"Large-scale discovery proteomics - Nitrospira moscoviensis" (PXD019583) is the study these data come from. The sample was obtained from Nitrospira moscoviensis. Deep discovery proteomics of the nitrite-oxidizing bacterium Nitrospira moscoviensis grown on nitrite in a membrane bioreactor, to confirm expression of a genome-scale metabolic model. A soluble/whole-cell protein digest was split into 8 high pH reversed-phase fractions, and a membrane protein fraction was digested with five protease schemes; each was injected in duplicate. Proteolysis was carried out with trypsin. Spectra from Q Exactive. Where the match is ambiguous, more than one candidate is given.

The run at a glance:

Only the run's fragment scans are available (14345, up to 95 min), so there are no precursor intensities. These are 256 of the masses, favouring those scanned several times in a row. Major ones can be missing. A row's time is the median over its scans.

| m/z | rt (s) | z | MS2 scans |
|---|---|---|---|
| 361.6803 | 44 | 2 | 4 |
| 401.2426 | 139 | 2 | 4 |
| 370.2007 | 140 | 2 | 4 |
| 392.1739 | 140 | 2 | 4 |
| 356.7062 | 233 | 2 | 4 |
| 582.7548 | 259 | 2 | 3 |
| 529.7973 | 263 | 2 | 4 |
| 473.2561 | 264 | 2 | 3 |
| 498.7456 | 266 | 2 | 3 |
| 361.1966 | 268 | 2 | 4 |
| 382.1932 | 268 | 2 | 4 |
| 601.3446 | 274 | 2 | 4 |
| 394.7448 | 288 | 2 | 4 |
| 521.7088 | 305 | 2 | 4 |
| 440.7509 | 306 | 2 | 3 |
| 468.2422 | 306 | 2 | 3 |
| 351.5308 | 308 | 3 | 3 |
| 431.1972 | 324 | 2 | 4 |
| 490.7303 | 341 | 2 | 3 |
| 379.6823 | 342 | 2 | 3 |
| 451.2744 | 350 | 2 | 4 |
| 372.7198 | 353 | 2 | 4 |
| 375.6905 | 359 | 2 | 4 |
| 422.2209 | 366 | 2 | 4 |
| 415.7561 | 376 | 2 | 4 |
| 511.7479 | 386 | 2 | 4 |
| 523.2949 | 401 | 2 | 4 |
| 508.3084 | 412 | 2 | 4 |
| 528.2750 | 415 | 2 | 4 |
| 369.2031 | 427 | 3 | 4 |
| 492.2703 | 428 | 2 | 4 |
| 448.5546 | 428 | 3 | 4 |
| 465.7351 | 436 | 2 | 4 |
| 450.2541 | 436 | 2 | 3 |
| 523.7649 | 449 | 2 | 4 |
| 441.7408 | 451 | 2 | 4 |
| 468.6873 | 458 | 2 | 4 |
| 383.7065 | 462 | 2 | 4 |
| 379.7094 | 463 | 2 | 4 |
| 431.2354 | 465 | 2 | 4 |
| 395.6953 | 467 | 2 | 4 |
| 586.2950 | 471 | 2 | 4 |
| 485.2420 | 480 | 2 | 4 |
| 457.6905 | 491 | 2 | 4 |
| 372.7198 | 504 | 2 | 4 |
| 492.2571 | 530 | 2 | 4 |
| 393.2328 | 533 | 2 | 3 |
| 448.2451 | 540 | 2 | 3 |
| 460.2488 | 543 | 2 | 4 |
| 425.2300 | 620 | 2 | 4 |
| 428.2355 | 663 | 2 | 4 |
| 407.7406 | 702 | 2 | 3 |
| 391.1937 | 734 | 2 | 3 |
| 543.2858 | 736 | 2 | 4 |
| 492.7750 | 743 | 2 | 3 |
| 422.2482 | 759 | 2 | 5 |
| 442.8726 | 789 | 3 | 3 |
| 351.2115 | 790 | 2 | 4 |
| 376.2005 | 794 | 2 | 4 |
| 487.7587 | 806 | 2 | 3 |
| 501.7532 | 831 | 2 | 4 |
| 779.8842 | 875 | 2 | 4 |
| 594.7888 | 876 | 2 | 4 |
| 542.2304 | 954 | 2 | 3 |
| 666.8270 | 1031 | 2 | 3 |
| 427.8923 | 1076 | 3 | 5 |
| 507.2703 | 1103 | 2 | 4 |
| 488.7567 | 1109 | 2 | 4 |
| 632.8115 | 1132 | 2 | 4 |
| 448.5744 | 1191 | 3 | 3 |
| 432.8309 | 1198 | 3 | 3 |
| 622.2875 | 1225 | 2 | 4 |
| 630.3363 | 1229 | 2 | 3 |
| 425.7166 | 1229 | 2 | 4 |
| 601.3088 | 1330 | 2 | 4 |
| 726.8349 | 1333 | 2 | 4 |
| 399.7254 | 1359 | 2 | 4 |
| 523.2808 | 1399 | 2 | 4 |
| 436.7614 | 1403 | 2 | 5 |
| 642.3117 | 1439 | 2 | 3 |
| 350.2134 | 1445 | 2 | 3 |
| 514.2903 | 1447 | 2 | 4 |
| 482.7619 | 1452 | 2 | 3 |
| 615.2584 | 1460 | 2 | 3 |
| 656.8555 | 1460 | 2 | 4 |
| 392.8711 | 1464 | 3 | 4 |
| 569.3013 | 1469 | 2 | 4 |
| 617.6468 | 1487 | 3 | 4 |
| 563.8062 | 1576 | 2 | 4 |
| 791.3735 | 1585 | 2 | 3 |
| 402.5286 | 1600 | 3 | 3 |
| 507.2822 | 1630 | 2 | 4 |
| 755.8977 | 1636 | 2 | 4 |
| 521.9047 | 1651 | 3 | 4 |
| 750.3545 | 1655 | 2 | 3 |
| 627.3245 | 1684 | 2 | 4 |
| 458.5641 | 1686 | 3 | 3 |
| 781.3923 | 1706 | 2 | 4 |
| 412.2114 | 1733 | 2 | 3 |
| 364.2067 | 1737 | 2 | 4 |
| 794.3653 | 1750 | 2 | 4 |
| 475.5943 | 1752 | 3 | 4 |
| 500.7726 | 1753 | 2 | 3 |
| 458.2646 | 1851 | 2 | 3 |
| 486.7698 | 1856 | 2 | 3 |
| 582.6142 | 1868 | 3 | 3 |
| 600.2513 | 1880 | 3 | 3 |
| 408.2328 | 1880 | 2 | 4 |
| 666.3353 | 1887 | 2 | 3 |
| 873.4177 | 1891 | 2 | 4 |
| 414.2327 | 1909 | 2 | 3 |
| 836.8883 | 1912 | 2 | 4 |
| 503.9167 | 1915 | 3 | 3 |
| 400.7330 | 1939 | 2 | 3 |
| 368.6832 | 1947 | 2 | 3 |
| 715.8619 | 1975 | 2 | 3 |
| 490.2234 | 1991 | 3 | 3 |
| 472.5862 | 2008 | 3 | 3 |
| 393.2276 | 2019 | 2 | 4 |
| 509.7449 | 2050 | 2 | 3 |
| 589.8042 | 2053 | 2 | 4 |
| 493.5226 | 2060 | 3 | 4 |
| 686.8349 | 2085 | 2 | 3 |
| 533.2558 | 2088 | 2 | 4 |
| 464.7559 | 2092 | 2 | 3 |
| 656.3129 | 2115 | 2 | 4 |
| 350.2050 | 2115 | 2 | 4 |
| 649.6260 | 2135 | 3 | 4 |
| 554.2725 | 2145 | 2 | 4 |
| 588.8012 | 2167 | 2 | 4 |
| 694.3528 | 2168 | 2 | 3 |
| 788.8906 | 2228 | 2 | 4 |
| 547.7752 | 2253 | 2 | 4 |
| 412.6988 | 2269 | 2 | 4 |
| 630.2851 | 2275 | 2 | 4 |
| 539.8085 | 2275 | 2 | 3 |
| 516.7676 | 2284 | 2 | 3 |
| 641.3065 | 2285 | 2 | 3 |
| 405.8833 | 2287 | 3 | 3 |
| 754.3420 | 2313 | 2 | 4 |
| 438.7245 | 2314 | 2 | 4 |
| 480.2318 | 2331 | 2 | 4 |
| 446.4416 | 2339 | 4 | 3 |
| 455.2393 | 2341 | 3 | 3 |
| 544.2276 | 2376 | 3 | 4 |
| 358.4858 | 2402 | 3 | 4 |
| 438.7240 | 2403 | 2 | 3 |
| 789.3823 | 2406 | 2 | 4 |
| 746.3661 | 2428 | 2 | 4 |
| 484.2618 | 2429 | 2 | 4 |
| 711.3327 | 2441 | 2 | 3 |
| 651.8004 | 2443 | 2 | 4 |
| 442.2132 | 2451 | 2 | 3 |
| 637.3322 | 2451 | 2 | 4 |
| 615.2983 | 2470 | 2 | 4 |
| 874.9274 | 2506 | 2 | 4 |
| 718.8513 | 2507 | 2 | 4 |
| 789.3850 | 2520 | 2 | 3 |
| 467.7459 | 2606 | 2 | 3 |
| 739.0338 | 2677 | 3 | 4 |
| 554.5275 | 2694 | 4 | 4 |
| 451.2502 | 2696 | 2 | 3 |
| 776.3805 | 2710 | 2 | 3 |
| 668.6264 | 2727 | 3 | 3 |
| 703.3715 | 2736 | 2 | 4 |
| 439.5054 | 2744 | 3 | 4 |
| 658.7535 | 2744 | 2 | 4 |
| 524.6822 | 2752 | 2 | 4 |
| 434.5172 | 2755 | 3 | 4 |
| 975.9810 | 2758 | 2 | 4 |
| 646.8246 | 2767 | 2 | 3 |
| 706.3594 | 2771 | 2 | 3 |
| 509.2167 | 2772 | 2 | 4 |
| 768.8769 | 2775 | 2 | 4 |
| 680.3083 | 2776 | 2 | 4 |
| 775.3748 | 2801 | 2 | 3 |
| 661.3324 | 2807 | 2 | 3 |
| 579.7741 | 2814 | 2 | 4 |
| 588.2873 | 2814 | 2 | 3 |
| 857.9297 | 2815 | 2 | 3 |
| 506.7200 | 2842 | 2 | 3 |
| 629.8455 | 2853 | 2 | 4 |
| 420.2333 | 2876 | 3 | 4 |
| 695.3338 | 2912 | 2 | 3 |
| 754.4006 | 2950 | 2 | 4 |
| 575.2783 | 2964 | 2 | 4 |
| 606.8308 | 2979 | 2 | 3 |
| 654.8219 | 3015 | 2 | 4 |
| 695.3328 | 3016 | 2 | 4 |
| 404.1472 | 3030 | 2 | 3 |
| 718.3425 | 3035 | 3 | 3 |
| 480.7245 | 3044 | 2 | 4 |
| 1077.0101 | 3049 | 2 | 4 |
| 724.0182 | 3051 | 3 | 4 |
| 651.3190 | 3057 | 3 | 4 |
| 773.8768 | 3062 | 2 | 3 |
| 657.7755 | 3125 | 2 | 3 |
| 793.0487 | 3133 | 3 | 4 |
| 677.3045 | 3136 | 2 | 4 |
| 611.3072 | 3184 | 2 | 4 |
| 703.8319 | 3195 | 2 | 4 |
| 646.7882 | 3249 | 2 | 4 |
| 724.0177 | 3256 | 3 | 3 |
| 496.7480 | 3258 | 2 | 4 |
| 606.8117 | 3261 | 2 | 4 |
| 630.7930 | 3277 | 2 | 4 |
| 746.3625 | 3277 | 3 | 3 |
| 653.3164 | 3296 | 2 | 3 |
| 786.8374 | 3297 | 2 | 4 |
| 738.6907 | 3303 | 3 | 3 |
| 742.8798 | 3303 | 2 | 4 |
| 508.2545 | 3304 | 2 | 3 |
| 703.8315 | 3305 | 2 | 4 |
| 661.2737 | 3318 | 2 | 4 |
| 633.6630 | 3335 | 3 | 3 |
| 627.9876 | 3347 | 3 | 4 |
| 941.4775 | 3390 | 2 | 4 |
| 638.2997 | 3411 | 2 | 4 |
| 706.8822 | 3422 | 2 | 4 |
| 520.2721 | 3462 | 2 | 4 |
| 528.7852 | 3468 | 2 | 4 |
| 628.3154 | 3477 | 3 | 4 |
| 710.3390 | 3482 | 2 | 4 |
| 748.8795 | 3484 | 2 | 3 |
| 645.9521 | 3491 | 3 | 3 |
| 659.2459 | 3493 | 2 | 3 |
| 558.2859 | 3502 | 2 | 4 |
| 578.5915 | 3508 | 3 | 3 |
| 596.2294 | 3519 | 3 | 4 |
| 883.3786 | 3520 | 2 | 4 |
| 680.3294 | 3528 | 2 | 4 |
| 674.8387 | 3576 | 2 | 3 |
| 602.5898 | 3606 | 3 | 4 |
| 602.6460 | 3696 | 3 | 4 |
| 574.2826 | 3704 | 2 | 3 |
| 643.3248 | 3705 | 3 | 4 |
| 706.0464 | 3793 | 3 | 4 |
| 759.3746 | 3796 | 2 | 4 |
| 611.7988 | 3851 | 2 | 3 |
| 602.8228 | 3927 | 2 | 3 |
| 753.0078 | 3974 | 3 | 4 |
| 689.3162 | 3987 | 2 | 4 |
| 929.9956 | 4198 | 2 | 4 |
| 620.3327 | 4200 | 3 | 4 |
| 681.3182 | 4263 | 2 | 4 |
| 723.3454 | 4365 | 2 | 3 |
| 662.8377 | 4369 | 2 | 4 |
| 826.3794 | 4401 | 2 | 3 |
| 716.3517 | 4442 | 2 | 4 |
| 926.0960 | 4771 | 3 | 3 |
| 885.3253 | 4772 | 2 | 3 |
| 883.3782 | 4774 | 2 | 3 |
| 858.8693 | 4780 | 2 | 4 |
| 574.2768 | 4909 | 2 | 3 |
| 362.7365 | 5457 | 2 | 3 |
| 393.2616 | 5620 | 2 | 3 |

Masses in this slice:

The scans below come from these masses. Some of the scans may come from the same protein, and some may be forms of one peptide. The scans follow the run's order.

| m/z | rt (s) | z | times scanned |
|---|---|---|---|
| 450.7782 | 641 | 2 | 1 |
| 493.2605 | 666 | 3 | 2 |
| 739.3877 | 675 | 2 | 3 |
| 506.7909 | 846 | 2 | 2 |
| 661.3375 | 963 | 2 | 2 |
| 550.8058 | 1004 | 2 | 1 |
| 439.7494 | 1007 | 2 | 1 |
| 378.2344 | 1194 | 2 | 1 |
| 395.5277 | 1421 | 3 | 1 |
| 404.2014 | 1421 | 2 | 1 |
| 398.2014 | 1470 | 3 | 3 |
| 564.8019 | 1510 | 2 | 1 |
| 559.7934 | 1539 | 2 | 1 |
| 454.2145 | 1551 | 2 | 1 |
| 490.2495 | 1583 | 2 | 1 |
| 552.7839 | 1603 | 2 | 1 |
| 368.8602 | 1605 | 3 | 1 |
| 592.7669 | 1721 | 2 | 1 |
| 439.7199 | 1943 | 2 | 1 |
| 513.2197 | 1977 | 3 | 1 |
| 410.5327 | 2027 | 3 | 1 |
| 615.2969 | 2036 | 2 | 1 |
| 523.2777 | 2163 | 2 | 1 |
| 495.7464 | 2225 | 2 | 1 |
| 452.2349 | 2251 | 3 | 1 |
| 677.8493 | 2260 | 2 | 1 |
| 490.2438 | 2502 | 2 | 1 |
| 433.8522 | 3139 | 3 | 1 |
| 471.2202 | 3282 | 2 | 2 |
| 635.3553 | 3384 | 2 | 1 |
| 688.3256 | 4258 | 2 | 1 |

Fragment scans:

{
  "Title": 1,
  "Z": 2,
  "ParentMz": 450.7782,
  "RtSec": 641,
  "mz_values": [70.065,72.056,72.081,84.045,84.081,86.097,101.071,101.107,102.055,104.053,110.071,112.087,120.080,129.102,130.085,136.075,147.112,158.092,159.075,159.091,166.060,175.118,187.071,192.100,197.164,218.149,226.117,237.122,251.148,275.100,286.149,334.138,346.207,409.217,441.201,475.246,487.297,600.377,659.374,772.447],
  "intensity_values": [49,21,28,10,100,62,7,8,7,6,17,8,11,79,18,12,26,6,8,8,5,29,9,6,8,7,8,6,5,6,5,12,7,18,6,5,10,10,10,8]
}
Candidates, best first:
#1 KLALEGAAK (confidence 0.98)
Protein: histidine kinase (NITMOv2_0155, A0A0K2G6N8)
Matched peaks: 147.112 y1 +K, 218.149 y2 +A, 346.207 y4 +GA, 475.246 y5 +E, 659.374 y7 +AL, 772.447 y8 +L, 129.102 y1-H2O, 130.085 y1-NH3, 101.107 a1, 84.045 immonium E-H2O, 84.081 immonium K-NH3, 86.097 immonium L/I, 102.055 immonium E

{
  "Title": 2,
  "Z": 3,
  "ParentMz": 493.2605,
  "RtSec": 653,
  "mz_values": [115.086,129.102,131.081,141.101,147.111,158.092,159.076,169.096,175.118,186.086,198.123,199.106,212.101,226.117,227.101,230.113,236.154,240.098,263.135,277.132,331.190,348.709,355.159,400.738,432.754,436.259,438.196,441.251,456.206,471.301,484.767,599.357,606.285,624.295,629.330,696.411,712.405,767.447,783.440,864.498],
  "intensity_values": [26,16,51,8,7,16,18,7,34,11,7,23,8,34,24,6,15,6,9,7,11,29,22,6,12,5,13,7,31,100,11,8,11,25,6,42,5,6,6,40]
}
Candidates, best first:
#1 SAPEQTPAPQPAKR (confidence 0.99)
Protein: Chlorite dismutase (cld2, A0A0K2GDB5)
Matched peaks: 175.118 y1 +R, 471.301 y4 +PAK, 236.154 y4++, 599.357 y5 +Q, 696.411 y6 +P, 348.709 y6++, 767.447 y7 +A, 864.498 y8 +P, 432.754 y8++, 159.076 b2 +SA, 158.092 y1-NH3, 131.081 a2, 141.101 internal AP-CO, 169.096 internal AP, 198.123 internal PQ-CO, 199.106 internal TP, 212.101 internal QT-H2O, 226.117 internal PQ, 227.101 internal PE, 230.113 internal QT, 355.159 internal PEQ, 456.206 internal PEQT, 624.295 internal PEQTPA

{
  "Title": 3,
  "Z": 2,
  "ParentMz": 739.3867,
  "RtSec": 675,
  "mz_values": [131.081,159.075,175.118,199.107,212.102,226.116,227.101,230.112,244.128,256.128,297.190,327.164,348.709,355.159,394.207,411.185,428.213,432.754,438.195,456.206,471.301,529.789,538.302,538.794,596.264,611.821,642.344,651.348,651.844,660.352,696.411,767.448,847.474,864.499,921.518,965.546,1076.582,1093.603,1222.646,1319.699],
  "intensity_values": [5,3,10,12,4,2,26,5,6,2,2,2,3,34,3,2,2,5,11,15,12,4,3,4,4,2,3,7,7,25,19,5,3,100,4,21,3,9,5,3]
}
Same neutral mass as scan 2, in a different charge state and at about the same time. Shared peaks include that scan's b2, y1, y4, y6, y7, y8 and y8++.
Candidates, best first:
#1 SAPEQTPAPQPAKR (confidence 0.99)
Protein: Chlorite dismutase (cld2, A0A0K2GDB5)
Matched peaks: 175.118 y1 +R, 471.301 y4 +PAK, 696.411 y6 +PQ, 767.448 y7 +A, 864.499 y8 +P, 432.754 y8++, 965.546 y9 +T, 1093.603 y10 +Q, 1222.646 y11 +E, 611.821 y11++, 1319.699 y12 +P, 660.352 y12++, 159.075 b2 +SA, 256.128 b3 +P, 847.474 y8-NH3, 1076.582 y10-NH3, 538.302 y10-H2O++, 538.794 y10-NH3++, 651.348 y12-H2O++, 651.844 y12-NH3++, 596.264 b6-H2O, 131.081 a2, 199.107 internal TP, 212.102 internal QT-H2O, 226.116 internal PQ, 227.101 internal PE, 230.112 internal QT, 297.190 internal PAK, 327.164 internal QTP, 355.159 internal PEQ, 394.207 internal PAPQ, 456.206 internal PEQT

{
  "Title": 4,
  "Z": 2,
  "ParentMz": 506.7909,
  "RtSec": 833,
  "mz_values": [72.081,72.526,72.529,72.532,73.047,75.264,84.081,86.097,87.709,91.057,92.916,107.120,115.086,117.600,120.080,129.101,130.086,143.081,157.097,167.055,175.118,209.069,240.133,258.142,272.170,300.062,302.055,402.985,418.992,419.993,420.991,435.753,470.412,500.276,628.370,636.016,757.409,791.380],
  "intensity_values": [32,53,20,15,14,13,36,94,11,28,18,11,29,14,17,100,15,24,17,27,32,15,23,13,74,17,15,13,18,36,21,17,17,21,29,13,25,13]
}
Candidates, best first:
#1 AALEKVEPR (confidence 0.99)
Protein: Large ribosomal subunit protein uL1 (rplA, A0A0K2G9K8)
Matched peaks: 175.118 y1 +R, 272.170 y2 +P, 500.276 y4 +VE, 628.370 y5 +K, 757.409 y6 +E, 435.753 y7++ +L, 143.081 b2 +AA, 115.086 a2, 72.081 immonium V, 84.081 immonium K-NH3, 86.097 immonium L/I

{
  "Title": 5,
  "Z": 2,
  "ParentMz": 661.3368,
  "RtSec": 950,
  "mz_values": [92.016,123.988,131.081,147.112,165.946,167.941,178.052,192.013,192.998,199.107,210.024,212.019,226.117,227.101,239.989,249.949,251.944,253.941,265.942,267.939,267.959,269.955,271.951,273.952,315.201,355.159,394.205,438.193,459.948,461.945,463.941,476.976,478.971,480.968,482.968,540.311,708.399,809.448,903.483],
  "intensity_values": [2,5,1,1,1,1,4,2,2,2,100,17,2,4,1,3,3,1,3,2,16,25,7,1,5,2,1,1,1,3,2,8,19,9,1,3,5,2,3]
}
Against scan 3, the neutral mass is about 156.10 Da lighter. Shifted by that mass: scan 3's y4 to 315.201 (y3 here), y6 to 540.311 (y5 here), y8 to 708.399 (y7 here), y9 to 809.448 (y8 here).
Candidates, best first:
#1 SAPEQTPAPQPAK (confidence 0.90)
Protein: Chlorite dismutase (cld2, A0A0K2GDB5)
Matched peaks: 147.112 y1 +K, 315.201 y3 +PA, 540.311 y5 +PQ, 708.399 y7 +PA, 809.448 y8 +T, 131.081 a2

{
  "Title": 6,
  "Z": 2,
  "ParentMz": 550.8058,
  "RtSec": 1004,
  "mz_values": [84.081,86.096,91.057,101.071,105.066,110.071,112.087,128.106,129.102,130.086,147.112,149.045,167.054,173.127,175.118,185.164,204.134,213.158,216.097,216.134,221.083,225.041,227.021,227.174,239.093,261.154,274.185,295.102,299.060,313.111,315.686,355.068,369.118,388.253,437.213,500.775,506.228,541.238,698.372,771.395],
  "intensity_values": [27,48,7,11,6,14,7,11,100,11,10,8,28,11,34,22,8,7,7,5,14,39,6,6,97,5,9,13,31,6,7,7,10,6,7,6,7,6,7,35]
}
Candidates, best first: none found

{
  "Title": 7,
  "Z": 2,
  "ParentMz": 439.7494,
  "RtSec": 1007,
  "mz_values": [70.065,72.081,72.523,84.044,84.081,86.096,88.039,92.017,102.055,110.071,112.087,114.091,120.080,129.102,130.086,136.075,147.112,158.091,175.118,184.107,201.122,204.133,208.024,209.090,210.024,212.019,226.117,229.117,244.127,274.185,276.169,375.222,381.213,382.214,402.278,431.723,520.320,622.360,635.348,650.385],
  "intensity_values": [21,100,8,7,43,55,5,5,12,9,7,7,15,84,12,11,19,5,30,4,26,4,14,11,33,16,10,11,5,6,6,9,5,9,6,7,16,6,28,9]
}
Candidates, best first:
#1 VEFKVEK (confidence 0.80)
#2 none of these (confidence 0.20)
Protein: Large ribosomal subunit protein uL1 (rplA, A0A0K2G9K8), if the peptide is right
Matched peaks: 147.112 y1 +K, 375.222 y3 +VE, 650.385 y5 +FK, 229.117 b2 +VE, 129.102 y1-H2O, 130.086 y1-NH3, 381.213 y6-H2O++, 244.127 b4-NH3++, 201.122 a2, 72.081 immonium V, 84.044 immonium E-H2O, 84.081 immonium K-NH3, 102.055 immonium E, 120.080 immonium F

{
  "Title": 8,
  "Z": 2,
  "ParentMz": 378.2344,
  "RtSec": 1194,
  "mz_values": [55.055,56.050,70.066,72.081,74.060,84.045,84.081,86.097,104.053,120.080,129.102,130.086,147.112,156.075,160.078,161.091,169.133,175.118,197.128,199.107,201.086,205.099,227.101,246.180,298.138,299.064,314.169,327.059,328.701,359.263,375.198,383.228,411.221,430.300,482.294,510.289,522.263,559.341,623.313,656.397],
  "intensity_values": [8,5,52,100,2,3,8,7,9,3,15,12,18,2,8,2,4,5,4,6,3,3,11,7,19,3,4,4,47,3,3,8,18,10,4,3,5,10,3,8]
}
Candidates, best first:
#1 VPEALVK (confidence 0.99)
Protein: Diaminopimelate decarboxylase (lysA, A0A0K2G781)
Matched peaks: 147.112 y1 +K, 246.180 y2 +V, 359.263 y3 +L, 430.300 y4 +A, 559.341 y5 +E, 656.397 y6 +P, 328.701 y6++, 197.128 b2 +VP, 510.289 b5 +EAL, 129.102 y1-H2O, 130.086 y1-NH3, 169.133 a2, 482.294 a5, 199.107 internal PE-CO, 201.086 internal EA, 227.101 internal PE, 298.138 internal PEA, 314.169 internal EAL, 411.221 internal PEAL, 70.066 immonium P, 72.081 immonium V, 84.045 immonium E-H2O, 84.081 immonium K-NH3, 86.097 immonium L/I

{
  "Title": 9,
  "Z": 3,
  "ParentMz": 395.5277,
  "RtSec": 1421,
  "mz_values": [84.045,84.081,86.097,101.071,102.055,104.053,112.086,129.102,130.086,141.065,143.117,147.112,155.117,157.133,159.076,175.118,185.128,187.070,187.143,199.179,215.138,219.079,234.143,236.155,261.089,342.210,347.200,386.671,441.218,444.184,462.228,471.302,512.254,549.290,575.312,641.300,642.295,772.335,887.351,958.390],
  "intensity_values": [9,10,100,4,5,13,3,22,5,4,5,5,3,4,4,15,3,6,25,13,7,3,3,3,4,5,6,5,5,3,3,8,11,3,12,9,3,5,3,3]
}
Candidates, best first:
#1 IIADMEAHER (confidence 0.99)
Protein: histidine kinase (NITMOv2_0155, A0A0K2G6N8)
Matched peaks: 175.118 y1 +R, 441.218 y3 +HE, 512.254 y4 +A, 641.300 y5 +E, 772.335 y6 +M, 386.671 y6++, 887.351 y7 +D, 444.184 y7++, 958.390 y8 +A, 199.179 a2, 157.133 internal IA-CO, 159.076 internal AD-CO, 185.128 internal IA, 187.070 internal AD, 261.089 internal ME, 84.045 immonium E-H2O, 86.097 immonium L/I, 102.055 immonium E, 104.053 immonium M, 112.086 immonium R-NH3

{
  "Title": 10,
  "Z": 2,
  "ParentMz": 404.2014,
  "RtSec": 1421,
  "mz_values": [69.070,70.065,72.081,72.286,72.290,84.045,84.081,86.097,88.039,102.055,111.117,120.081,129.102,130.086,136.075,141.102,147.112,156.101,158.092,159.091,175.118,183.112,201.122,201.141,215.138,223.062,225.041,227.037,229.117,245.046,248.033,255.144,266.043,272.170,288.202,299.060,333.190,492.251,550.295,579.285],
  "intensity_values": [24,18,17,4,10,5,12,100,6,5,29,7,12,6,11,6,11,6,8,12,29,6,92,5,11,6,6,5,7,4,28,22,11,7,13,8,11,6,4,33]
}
Candidates, best first:
#1 DISGYPR (confidence 0.85)
#2 none of these (confidence 0.15)
Protein: Tll0287-like domain-containing protein (NITMOv2_1386, A0A0K2GA34)
Matched peaks: 175.118 y1 +R, 272.170 y2 +P, 492.251 y4 +GY, 579.285 y5 +S, 229.117 b2 +DI, 158.092 y1-NH3, 255.144 y2-NH3, 88.039 a1, 201.122 a2, 70.065 immonium P, 86.097 immonium L/I, 136.075 immonium Y

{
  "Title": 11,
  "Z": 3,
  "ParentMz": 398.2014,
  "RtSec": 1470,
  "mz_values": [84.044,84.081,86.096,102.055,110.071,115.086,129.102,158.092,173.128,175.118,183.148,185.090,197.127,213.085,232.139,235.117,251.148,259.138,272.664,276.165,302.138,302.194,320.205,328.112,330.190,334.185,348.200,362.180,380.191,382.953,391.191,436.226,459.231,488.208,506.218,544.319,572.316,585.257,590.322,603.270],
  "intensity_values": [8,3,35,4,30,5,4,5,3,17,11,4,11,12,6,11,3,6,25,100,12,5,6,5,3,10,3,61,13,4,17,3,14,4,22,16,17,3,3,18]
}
Candidates, best first:
#1 ELHPLPDDTR (confidence 0.99)
Protein: D-alanine aminotransferase (dat, A0A0K2GIU1)
Matched peaks: 175.118 y1 +R, 276.165 y2 +T, 391.191 y3 +D, 506.218 y4 +D, 603.270 y5 +P, 302.138 y5++, 380.191 b3 +ELH, 590.322 b5 +PL, 158.092 y1-NH3, 259.138 y2-NH3, 488.208 y4-H2O, 585.257 y5-H2O, 362.180 b3-H2O, 459.231 b4-H2O, 572.316 b5-H2O, 102.055 a1, 185.090 internal PD-CO, 213.085 internal PD, 235.117 internal HP, 251.148 internal LH, 328.112 internal PDD, 348.200 internal LHP, 84.044 immonium E-H2O, 86.096 immonium L/I, 110.071 immonium H

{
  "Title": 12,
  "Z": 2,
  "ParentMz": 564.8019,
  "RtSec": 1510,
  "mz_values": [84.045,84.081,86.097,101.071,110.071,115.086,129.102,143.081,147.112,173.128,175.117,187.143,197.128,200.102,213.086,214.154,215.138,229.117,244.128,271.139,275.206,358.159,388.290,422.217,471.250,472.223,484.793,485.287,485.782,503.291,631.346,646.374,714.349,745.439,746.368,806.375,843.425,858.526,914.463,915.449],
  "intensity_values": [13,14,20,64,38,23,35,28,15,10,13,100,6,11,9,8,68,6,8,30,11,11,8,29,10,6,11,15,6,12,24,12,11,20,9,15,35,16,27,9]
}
Candidates, best first:
#1 TLAPDQGGTIR (confidence 0.99)
Protein: 3-oxoacyl-[acyl-carrier-protein] synthase 2 (fabF, A0A0K2G7X6)
Matched peaks: 175.117 y1 +R, 503.291 y5, 631.346 y6 +Q, 746.368 y7 +D, 843.425 y8 +P, 422.217 y8++, 914.463 y9 +A, 215.138 b2 +TL, 197.128 b2-H2O, 187.143 a2, 213.086 internal PD, 84.045 immonium Q-NH3, 86.097 immonium L/I, 101.071 immonium Q
Likely co-fragmented peptide: AAQIVEELKK/2 at m/z 564.83, with 143.081 b2, 147.112 y1, 271.139 b3, 275.206 y2, 388.290 y3, 646.374 y5, 745.439 y6, 858.526 y7

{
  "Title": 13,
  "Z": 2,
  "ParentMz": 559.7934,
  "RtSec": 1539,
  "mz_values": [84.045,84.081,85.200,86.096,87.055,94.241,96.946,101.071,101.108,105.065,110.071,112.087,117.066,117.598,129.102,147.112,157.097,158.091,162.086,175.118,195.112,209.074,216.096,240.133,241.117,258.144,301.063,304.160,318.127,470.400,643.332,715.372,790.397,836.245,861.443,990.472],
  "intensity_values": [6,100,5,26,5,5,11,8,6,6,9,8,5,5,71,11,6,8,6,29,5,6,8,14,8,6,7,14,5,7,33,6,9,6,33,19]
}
Candidates, best first:
#1 KEAFPIEER (confidence 0.99)
Protein: D-alanine aminotransferase (dat, A0A0K2GIU1)
Matched peaks: 175.118 y1 +R, 304.160 y2 +E, 643.332 y5 +PIE, 790.397 y6 +F, 861.443 y7 +A, 990.472 y8 +E, 258.144 b2 +KE, 158.091 y1-NH3, 240.133 b2-H2O, 241.117 b2-NH3, 101.108 a1, 84.045 immonium E-H2O, 84.081 immonium K-NH3, 86.096 immonium L/I, 112.087 immonium R-NH3

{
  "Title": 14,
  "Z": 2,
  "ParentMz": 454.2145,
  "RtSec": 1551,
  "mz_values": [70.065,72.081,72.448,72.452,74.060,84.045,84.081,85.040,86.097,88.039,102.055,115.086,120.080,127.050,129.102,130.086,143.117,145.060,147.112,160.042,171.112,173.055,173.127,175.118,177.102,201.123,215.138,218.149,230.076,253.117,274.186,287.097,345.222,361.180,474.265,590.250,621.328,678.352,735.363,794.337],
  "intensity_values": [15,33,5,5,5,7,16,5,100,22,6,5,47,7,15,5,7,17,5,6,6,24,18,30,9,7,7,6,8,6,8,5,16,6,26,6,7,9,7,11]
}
Candidates, best first:
#1 DGGGFEAVR (confidence 0.99)
Protein: histidine kinase (NITMOv2_0155, A0A0K2G6N8)
Matched peaks: 175.118 y1 +R, 274.186 y2 +V, 345.222 y3 +A, 474.265 y4 +E, 621.328 y5 +F, 678.352 y6 +G, 173.055 b2 +DG, 230.076 b3 +G, 287.097 b4 +G, 88.039 a1, 145.060 a2, 143.117 internal AV-CO, 171.112 internal AV, 72.081 immonium V, 84.045 immonium E-H2O, 102.055 immonium E, 120.080 immonium F

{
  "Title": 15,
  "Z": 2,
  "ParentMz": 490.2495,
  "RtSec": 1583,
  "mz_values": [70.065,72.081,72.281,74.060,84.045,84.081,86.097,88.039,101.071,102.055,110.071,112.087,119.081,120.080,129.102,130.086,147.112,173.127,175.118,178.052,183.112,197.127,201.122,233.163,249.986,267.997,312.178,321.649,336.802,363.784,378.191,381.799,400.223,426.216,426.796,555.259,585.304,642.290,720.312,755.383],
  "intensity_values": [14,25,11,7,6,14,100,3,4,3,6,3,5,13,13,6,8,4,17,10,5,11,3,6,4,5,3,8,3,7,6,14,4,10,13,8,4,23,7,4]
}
Candidates, best first:
#1 (-17.03)-QLLSENHR (confidence 0.99)
Protein: Type I restriction enzyme endonuclease subunit (NITMOv2_1464, A0A0K2GA96)
Matched peaks: 175.118 y1 +R, 312.178 y2 +H, 426.216 y3 +N, 555.259 y4 +E, 642.290 y5 +S, 321.649 y5++, 378.191 y6++ +L, 84.045 a1, 197.127 a2, 173.127 internal LS-CO, 183.112 internal LS-H2O, 201.122 internal LS, 86.097 immonium L/I, 101.071 immonium Q, 102.055 immonium E, 110.071 immonium H, 112.087 immonium R-NH3

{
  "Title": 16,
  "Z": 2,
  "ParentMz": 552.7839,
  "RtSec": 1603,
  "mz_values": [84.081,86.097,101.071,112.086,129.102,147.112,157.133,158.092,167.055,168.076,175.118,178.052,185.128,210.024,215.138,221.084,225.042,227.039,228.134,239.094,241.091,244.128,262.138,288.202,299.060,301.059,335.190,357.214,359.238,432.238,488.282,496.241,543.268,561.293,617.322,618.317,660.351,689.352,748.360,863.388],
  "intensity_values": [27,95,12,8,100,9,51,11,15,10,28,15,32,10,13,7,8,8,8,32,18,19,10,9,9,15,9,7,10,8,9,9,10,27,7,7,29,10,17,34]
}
Candidates, best first:
#1 IKDMEAELR (confidence 0.90)
Protein: Serine--tRNA ligase (serS, A0A0K2GAW0)
Matched peaks: 175.118 y1 +R, 288.202 y2 +L, 488.282 y4 +AE, 617.322 y5 +E, 748.360 y6 +M, 863.388 y7 +D, 496.241 y8++ +K, 357.214 b3 +IKD, 158.092 y1-NH3, 84.081 immonium K-NH3, 86.097 immonium L/I, 112.086 immonium R-NH3

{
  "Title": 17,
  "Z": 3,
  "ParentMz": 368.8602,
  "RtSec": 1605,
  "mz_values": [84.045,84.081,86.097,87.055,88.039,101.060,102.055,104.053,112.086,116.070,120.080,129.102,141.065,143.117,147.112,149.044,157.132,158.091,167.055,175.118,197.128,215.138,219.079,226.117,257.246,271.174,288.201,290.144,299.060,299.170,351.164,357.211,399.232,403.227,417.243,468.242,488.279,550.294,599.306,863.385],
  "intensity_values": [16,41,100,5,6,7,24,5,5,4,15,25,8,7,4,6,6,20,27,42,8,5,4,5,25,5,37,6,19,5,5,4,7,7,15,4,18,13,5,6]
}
Same neutral mass as scan 16, at another charge and at about the same time. The peaks in common include that scan's b3, y1, y2, y4 and y7.
Candidates, best first:
#1 IKDMEAELR (confidence 0.99)
Protein: Serine--tRNA ligase (serS, A0A0K2GAW0)
Matched peaks: 175.118 y1 +R, 288.201 y2 +L, 417.243 y3 +E, 488.279 y4 +A, 863.385 y7 +DME, 357.211 b3 +IKD, 158.091 y1-NH3, 271.174 y2-NH3, 399.232 y3-H2O, 599.306 y5-H2O, 84.045 immonium E-H2O, 84.081 immonium K-NH3, 86.097 immonium L/I, 88.039 immonium D, 102.055 immonium E, 104.053 immonium M, 112.086 immonium R-NH3

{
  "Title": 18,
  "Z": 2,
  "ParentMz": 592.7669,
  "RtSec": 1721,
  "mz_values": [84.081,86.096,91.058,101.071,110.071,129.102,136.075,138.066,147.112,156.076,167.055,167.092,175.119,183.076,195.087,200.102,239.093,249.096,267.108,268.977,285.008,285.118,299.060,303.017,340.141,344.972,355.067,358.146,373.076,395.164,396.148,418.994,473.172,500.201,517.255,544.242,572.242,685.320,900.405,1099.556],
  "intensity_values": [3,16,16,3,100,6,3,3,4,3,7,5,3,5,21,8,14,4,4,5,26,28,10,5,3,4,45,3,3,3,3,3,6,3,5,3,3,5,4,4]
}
Candidates, best first:
#1 HGYDVLSQHE (confidence 0.99)
Protein: GDP-mannose 4,6-dehydratase (gmd, A0A0K2GG40)
Matched peaks: 285.118 y2 +HE, 500.201 y4 +SQ, 195.087 b2 +HG, 358.146 b3 +Y, 473.172 b4 +D, 572.242 b5 +V, 685.320 b6 +L, 900.405 b8 +SQ, 267.108 y2-H2O, 395.164 y3-H2O, 396.148 y3-NH3, 340.141 b3-H2O, 167.092 a2, 544.242 a5, 86.096 immonium L/I, 101.071 immonium Q, 110.071 immonium H, 136.075 immonium Y

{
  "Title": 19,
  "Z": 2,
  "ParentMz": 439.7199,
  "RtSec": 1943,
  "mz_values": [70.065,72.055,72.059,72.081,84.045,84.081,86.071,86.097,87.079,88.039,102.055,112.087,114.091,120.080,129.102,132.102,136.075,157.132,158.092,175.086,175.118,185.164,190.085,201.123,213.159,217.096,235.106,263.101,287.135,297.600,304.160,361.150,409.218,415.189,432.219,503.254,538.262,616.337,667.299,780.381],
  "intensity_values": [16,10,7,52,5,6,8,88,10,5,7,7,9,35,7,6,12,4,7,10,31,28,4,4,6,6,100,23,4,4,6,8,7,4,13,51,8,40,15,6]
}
Candidates, best first:
#1 DFLAQER (confidence 0.99)
Protein: Type I restriction enzyme endonuclease subunit (NITMOv2_1464, A0A0K2GA96)
Matched peaks: 175.118 y1 +R, 304.160 y2 +E, 432.219 y3 +Q, 503.254 y4 +A, 616.337 y5 +L, 263.101 b2 +DF, 158.092 y1-NH3, 287.135 y2-NH3, 415.189 y3-NH3, 88.039 a1, 235.106 a2, 84.045 immonium E-H2O, 86.097 immonium L/I, 102.055 immonium E, 112.087 immonium R-NH3, 120.080 immonium F

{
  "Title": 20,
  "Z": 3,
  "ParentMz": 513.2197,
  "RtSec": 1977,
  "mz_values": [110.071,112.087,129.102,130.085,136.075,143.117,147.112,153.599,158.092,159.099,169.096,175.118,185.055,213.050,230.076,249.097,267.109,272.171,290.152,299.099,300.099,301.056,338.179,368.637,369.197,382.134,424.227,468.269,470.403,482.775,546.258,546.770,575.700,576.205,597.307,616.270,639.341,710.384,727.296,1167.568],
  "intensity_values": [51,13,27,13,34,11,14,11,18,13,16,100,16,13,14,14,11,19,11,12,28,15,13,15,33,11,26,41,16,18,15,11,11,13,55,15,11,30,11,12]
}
Candidates, best first:
#1 (-17.03)-QGMM(+15.99)DEHIEVGHR (confidence 0.90)
#2 (-17.03)-QGM(+15.99)MDEHIEVGHR (confidence 0.10)
Too few site-determining ions to place the modification firmly.
Protein: Chlorite dismutase (cld2, A0A0K2GDB5)
Matched peaks (top candidate): 175.118 y1 +R, 369.197 y3 +GH, 468.269 y4 +V, 597.307 y5 +E, 710.384 y6 +I, 424.227 y7++ +H, 546.258 y9++ +DE, 300.099 b3 +(-17.03)-QGM, 158.092 y1-NH3, 290.152 y5-H2O++, 249.097 internal EH-H2O, 267.109 internal EH, 382.134 internal DEH, 110.071 immonium H, 112.087 immonium R-NH3

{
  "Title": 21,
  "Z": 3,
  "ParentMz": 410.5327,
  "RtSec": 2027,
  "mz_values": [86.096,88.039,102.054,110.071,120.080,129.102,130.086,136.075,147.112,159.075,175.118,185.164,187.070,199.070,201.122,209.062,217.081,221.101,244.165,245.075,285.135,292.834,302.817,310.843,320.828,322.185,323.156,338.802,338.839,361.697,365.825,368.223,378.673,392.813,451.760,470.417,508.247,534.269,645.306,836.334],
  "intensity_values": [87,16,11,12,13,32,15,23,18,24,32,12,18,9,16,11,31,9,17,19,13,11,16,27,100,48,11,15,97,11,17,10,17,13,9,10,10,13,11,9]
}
Candidates, best first:
#1 DEVIQHADFR (confidence 0.99)
Protein: Quinolinate synthase (nadA, A0A0K2G935)
Matched peaks: 175.118 y1 +R, 322.185 y2 +F, 508.247 y4 +AD, 645.306 y5 +H, 323.156 y5++, 245.075 b2 +DE, 378.673 y6-NH3++, 88.039 a1, 217.081 a2, 86.096 immonium L/I, 102.054 immonium E, 110.071 immonium H, 120.080 immonium F

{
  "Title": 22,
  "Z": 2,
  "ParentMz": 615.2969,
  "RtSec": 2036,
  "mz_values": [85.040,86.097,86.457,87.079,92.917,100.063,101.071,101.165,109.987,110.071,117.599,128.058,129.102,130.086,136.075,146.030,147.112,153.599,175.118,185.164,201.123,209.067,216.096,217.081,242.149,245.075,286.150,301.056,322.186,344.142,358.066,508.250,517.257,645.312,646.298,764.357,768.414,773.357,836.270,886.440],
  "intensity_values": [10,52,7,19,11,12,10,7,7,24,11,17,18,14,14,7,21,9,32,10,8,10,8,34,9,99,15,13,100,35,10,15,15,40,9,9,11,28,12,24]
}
The same neutral mass as scan 21, at another charge and at about the same time. Shared peaks include that scan's b2, y1, y2, y4 and y5.
Candidates, best first:
#1 DEVIQHADFR (confidence 0.99)
Protein: Quinolinate synthase (nadA, A0A0K2G935)
Matched peaks: 175.118 y1 +R, 322.186 y2 +F, 508.250 y4 +AD, 645.312 y5 +H, 773.357 y6 +Q, 886.440 y7 +I, 245.075 b2 +DE, 344.142 b3 +V, 217.081 a2, 242.149 internal IQ, 86.097 immonium L/I, 101.071 immonium Q, 110.071 immonium H

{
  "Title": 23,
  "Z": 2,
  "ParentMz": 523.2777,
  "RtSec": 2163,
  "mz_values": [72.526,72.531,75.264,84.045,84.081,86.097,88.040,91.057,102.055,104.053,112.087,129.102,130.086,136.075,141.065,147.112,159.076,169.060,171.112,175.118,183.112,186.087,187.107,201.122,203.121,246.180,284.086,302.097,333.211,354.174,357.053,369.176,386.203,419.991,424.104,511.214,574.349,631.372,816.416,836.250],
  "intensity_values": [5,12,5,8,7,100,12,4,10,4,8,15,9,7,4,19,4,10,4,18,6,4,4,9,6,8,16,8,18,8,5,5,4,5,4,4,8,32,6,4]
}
Candidates, best first:
#1 EGDLGGAISVK (confidence 0.99)
Protein: Tll0287-like domain-containing protein (NITMOv2_1386, A0A0K2GA34)
Matched peaks: 147.112 y1 +K, 246.180 y2 +V, 333.211 y3 +S, 574.349 y6 +GAI, 631.372 y7 +G, 302.097 b3 +EGD, 129.102 y1-H2O, 130.086 y1-NH3, 169.060 b2-H2O, 284.086 b3-H2O, 511.214 b6-H2O, 102.055 a1, 159.076 a2, 171.112 internal LG, 183.112 internal IS-H2O, 186.087 internal GGA, 187.107 internal SV, 201.122 internal IS, 84.045 immonium E-H2O, 84.081 immonium K-NH3, 86.097 immonium L/I, 88.040 immonium D

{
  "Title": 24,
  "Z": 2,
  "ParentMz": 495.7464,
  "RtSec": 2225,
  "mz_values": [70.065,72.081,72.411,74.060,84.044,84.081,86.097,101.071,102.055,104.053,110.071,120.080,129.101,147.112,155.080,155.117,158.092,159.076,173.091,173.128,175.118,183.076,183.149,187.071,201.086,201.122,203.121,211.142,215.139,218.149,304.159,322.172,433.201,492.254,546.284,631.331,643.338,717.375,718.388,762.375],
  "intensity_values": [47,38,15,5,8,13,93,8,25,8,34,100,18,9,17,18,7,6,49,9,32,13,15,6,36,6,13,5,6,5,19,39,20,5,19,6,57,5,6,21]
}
Relative to scan 13, this peptide measures about 128.09 Da lighter. Recurring here: that scan's y1, y2 and y5.
Candidates, best first:
#1 EAFPIEER (confidence 0.99)
Protein: D-alanine aminotransferase (dat, A0A0K2GIU1)
Matched peaks: 175.118 y1 +R, 304.159 y2 +E, 433.201 y3 +E, 546.284 y4 +I, 643.338 y5 +P, 322.172 y5++, 201.086 b2 +EA, 158.092 y1-NH3, 183.076 b2-H2O, 102.055 a1, 173.091 a2, 183.149 internal PI-CO, 211.142 internal PI, 70.065 immonium P, 84.044 immonium E-H2O, 86.097 immonium L/I, 120.080 immonium F

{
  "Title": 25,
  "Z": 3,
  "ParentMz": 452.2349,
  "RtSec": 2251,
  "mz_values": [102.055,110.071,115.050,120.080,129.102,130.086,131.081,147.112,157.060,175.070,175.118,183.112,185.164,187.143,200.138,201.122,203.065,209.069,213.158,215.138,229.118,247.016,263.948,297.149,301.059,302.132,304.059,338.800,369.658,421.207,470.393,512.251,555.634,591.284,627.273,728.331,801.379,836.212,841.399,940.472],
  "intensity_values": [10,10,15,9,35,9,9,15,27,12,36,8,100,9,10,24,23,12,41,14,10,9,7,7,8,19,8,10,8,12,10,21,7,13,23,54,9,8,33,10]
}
Candidates, best first:
#1 SDVIVLTDEAHR (confidence 0.99)
Protein: Type I restriction enzyme endonuclease subunit (NITMOv2_1464, A0A0K2GA96)
Matched peaks: 175.118 y1 +R, 512.251 y4 +EAH, 627.273 y5 +D, 728.331 y6 +T, 841.399 y7 +L, 421.207 y7++, 940.472 y8 +V, 203.065 b2 +SD, 302.132 b3 +V, 175.070 a2, 102.055 immonium E, 110.071 immonium H

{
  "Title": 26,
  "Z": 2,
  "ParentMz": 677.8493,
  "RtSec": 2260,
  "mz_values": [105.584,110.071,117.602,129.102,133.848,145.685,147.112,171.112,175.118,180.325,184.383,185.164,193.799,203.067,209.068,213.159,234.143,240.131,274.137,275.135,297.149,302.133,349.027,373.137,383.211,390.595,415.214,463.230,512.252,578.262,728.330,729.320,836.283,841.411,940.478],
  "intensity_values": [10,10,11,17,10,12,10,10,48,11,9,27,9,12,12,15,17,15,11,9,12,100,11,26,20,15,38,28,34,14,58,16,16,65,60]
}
The same neutral mass as scan 25, at another charge and at about the same time. The peaks in common include that scan's b2, b3, y1, y4, y6, y7 and y8.
Candidates, best first:
#1 SDVIVLTDEAHR (confidence 0.99)
Protein: Type I restriction enzyme endonuclease subunit (NITMOv2_1464, A0A0K2GA96)
Matched peaks: 175.118 y1 +R, 383.211 y3 +AH, 512.252 y4 +E, 728.330 y6 +TD, 841.411 y7 +L, 940.478 y8 +V, 203.067 b2 +SD, 302.133 b3 +V, 415.214 b4 +I, 274.137 a3, 185.164 internal VI-CO, 213.159 internal VI, 110.071 immonium H

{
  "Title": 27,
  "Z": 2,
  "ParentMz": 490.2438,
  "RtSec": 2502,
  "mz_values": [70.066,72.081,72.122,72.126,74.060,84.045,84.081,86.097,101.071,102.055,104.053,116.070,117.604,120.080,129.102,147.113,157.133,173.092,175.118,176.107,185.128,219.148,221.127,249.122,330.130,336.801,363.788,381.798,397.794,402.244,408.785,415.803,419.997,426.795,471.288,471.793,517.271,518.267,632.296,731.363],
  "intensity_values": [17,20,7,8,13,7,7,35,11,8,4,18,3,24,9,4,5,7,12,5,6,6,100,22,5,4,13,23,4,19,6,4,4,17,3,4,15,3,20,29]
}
Candidates, best first:
#1 TFVDDLNR (confidence 0.99)
Protein: Putative Vitamin B12 import system, periplasmic binding protein BtuF (NITMOv2_1827, A0A0K2GCB6)
Matched peaks: 175.118 y1 +R, 402.244 y3 +LN, 517.271 y4 +D, 632.296 y5 +D, 731.363 y6 +V, 249.122 b2 +TF, 74.060 a1, 221.127 a2, 330.130 internal VDD, 72.081 immonium V, 86.097 immonium L/I, 120.080 immonium F

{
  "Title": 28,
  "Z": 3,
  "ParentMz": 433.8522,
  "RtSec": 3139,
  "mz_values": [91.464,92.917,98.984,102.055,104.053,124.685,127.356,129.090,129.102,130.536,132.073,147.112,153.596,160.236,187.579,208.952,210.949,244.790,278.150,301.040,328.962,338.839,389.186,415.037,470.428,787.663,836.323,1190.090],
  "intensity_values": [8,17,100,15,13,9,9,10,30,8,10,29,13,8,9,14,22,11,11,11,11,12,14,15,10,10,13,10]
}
Candidates, best first: none found

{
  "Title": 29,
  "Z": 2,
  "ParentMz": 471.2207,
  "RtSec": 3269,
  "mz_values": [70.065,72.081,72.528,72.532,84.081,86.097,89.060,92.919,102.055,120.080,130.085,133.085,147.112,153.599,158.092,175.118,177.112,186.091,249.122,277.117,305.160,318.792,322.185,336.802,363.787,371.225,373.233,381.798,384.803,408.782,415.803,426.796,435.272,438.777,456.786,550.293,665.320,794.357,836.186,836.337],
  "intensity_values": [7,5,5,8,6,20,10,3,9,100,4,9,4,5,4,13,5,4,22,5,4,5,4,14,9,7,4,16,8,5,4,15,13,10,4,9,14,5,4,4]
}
Candidates, best first:
#1 FEDDLFR (confidence 0.99)
Protein: Serine--tRNA ligase (serS, A0A0K2GAW0)
Matched peaks: 175.118 y1 +R, 322.185 y2 +F, 435.272 y3 +L, 550.293 y4 +D, 665.320 y5 +D, 794.357 y6 +E, 277.117 b2 +FE, 158.092 y1-NH3, 305.160 y2-NH3, 249.122 a2, 86.097 immonium L/I, 102.055 immonium E, 120.080 immonium F

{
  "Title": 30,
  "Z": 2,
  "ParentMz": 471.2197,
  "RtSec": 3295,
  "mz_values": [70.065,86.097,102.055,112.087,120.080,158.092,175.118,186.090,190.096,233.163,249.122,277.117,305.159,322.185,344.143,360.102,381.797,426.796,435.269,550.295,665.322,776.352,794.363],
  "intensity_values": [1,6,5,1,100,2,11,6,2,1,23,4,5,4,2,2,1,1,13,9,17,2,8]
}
The same precursor as scan 29 and at about the same time. The peaks in common include scan 29's b2, y1, y2, y3, y4, y5 and y6.
Candidates, best first:
#1 FEDDLFR (confidence 0.99)
Protein: Serine--tRNA ligase (serS, A0A0K2GAW0)
Matched peaks: 175.118 y1 +R, 322.185 y2 +F, 435.269 y3 +L, 550.295 y4 +D, 665.322 y5 +D, 794.363 y6 +E, 277.117 b2 +FE, 158.092 y1-NH3, 305.159 y2-NH3, 776.352 y6-H2O, 249.122 a2, 344.143 internal DDL, 360.102 internal EDD, 86.097 immonium L/I, 102.055 immonium E, 112.087 immonium R-NH3, 120.080 immonium F

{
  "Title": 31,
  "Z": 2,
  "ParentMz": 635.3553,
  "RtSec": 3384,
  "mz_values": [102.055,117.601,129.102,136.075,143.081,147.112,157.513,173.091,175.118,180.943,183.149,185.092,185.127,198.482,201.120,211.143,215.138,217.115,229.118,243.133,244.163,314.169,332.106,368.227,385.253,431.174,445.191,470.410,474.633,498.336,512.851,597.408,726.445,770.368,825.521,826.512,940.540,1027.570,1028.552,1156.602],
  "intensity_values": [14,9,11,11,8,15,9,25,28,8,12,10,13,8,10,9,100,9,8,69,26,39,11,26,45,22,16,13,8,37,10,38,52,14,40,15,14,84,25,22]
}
Candidates, best first:
#1 IESDVEVIPIR (confidence 0.99)
Protein: Alcohol dehydrogenase, NADP-dependent (adhC, A0A0K2GIJ3)
Matched peaks: 175.118 y1 +R, 385.253 y3 +PI, 498.336 y4 +I, 597.408 y5 +V, 726.445 y6 +E, 825.521 y7 +V, 940.540 y8 +D, 1027.570 y9 +S, 1156.602 y10 +E, 243.133 b2 +IE, 445.191 b4 +SD, 368.227 y3-NH3, 215.138 a2, 183.149 internal IP-CO, 201.120 internal VE-CO, 211.143 internal IP, 229.118 internal VE, 332.106 internal ESD, 431.174 internal ESDV, 102.055 immonium E

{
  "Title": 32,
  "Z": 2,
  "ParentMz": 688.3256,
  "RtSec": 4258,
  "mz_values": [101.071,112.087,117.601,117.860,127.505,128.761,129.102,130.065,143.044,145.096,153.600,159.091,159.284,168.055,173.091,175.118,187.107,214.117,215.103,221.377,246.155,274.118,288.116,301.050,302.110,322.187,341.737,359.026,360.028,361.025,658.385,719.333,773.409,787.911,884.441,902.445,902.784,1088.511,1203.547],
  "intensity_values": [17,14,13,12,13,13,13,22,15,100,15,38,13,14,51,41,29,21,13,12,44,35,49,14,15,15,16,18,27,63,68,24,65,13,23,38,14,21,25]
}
Candidates, best first:
#1 TADWEDGLLEAR (confidence 0.99)
Protein: O-methyltransferase, family 2:Generic methyltransferase (NITMOv2_1322, A0A0K2G9Y2)
Matched peaks: 175.118 y1 +R, 246.155 y2 +A, 658.385 y6, 773.409 y7 +D, 902.445 y8 +E, 1203.547 y10 +DW, 173.091 b2 +TA, 288.116 b3 +D, 884.441 y8-H2O, 145.096 a2, 274.118 internal DW-CO, 302.110 internal DW, 112.087 immonium R-NH3, 159.091 immonium W

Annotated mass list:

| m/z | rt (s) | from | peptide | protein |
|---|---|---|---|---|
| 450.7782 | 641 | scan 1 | KLALEGAAK | histidine kinase (A0A0K2G6N8) |
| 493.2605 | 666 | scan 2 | SAPEQTPAPQPAKR | cld2 |
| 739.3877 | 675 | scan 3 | SAPEQTPAPQPAKR | cld2 |
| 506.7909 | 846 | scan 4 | AALEKVEPR | rplA |
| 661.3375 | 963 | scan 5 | SAPEQTPAPQPAK | cld2 |
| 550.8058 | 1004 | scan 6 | unassigned | - |
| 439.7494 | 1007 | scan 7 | VEFKVEK (uncertain) | rplA, if the peptide is right |
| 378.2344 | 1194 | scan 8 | VPEALVK | lysA |
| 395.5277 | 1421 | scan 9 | IIADMEAHER | histidine kinase (A0A0K2G6N8) |
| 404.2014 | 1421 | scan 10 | DISGYPR | Tll0287-like domain-containing protein (A0A0K2GA34) |
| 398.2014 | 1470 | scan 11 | ELHPLPDDTR | dat |
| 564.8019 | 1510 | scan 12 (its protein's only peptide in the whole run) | TLAPDQGGTIR | fabF (rests on one peptide) |
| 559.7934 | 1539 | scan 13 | KEAFPIEER | dat |
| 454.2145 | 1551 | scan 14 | DGGGFEAVR | histidine kinase (A0A0K2G6N8) |
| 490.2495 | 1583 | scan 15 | (-17.03)-QLLSENHR | Type I restriction enzyme endonuclease subunit (A0A0K2GA96) |
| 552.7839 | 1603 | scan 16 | IKDMEAELR | serS |
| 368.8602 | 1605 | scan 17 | IKDMEAELR | serS |
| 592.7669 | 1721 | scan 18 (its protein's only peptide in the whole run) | HGYDVLSQHE | gmd (rests on one peptide) |
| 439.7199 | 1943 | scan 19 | DFLAQER | Type I restriction enzyme endonuclease subunit (A0A0K2GA96) |
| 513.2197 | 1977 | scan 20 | (-17.03)-QGMM(+15.99)DEHIEVGHR (site uncertain) | cld2 |
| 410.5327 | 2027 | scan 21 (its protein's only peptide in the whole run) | DEVIQHADFR | nadA (rests on one peptide) |
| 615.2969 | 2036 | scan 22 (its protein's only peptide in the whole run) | DEVIQHADFR | nadA (rests on one peptide) |
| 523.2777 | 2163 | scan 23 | EGDLGGAISVK | Tll0287-like domain-containing protein (A0A0K2GA34) |
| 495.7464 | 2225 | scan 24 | EAFPIEER | dat |
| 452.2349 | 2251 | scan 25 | SDVIVLTDEAHR | Type I restriction enzyme endonuclease subunit (A0A0K2GA96) |
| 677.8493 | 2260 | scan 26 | SDVIVLTDEAHR | Type I restriction enzyme endonuclease subunit (A0A0K2GA96) |
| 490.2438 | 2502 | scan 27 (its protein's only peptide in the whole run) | TFVDDLNR | Putative Vitamin B12 import system, periplasmic binding protein BtuF (A0A0K2GCB6) (rests on one peptide) |
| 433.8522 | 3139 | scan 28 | unassigned | - |
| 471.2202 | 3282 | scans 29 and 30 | FEDDLFR | serS |
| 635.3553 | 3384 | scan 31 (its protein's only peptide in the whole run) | IESDVEVIPIR | adhC (rests on one peptide) |
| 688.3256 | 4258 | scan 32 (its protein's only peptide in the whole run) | TADWEDGLLEAR | O-methyltransferase, family 2:Generic methyltransferase (A0A0K2G9Y2) (rests on one peptide) |

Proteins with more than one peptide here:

- Scans 1, 9 and 14: 3 peptides of histidine kinase (NITMOv2_0155, A0A0K2G6N8). These scans cover residues 169-186 and 195-204 of its 495 residues.
- Scans 2, 3, 5 and 20: 3 peptides of Chlorite dismutase (cld2, A0A0K2GDB5). These scans cover residues 2-15 and 158-170 of its 240 residues.
- Scans 10 and 23: 2 peptides of Tll0287-like domain-containing protein (NITMOv2_1386, A0A0K2GA34). These scans cover residues 224-230 and 235-245 of its 249 residues.
- Scans 11, 13 and 24: 3 peptides of D-alanine aminotransferase (dat, A0A0K2GIU1). These scans cover residues 127-136 and 226-234 of its 288 residues.
- Scans 15, 19, 25 and 26: 3 peptides of Type I restriction enzyme endonuclease subunit (NITMOv2_1464, A0A0K2GA96). These scans cover residues 366-373, 392-403 and 782-788 of its 1060 residues.
- Scans 16, 17, 29 and 30: 2 peptides of Serine--tRNA ligase (serS, A0A0K2GAW0). These scans cover residues 82-90 and 213-219 of its 428 residues.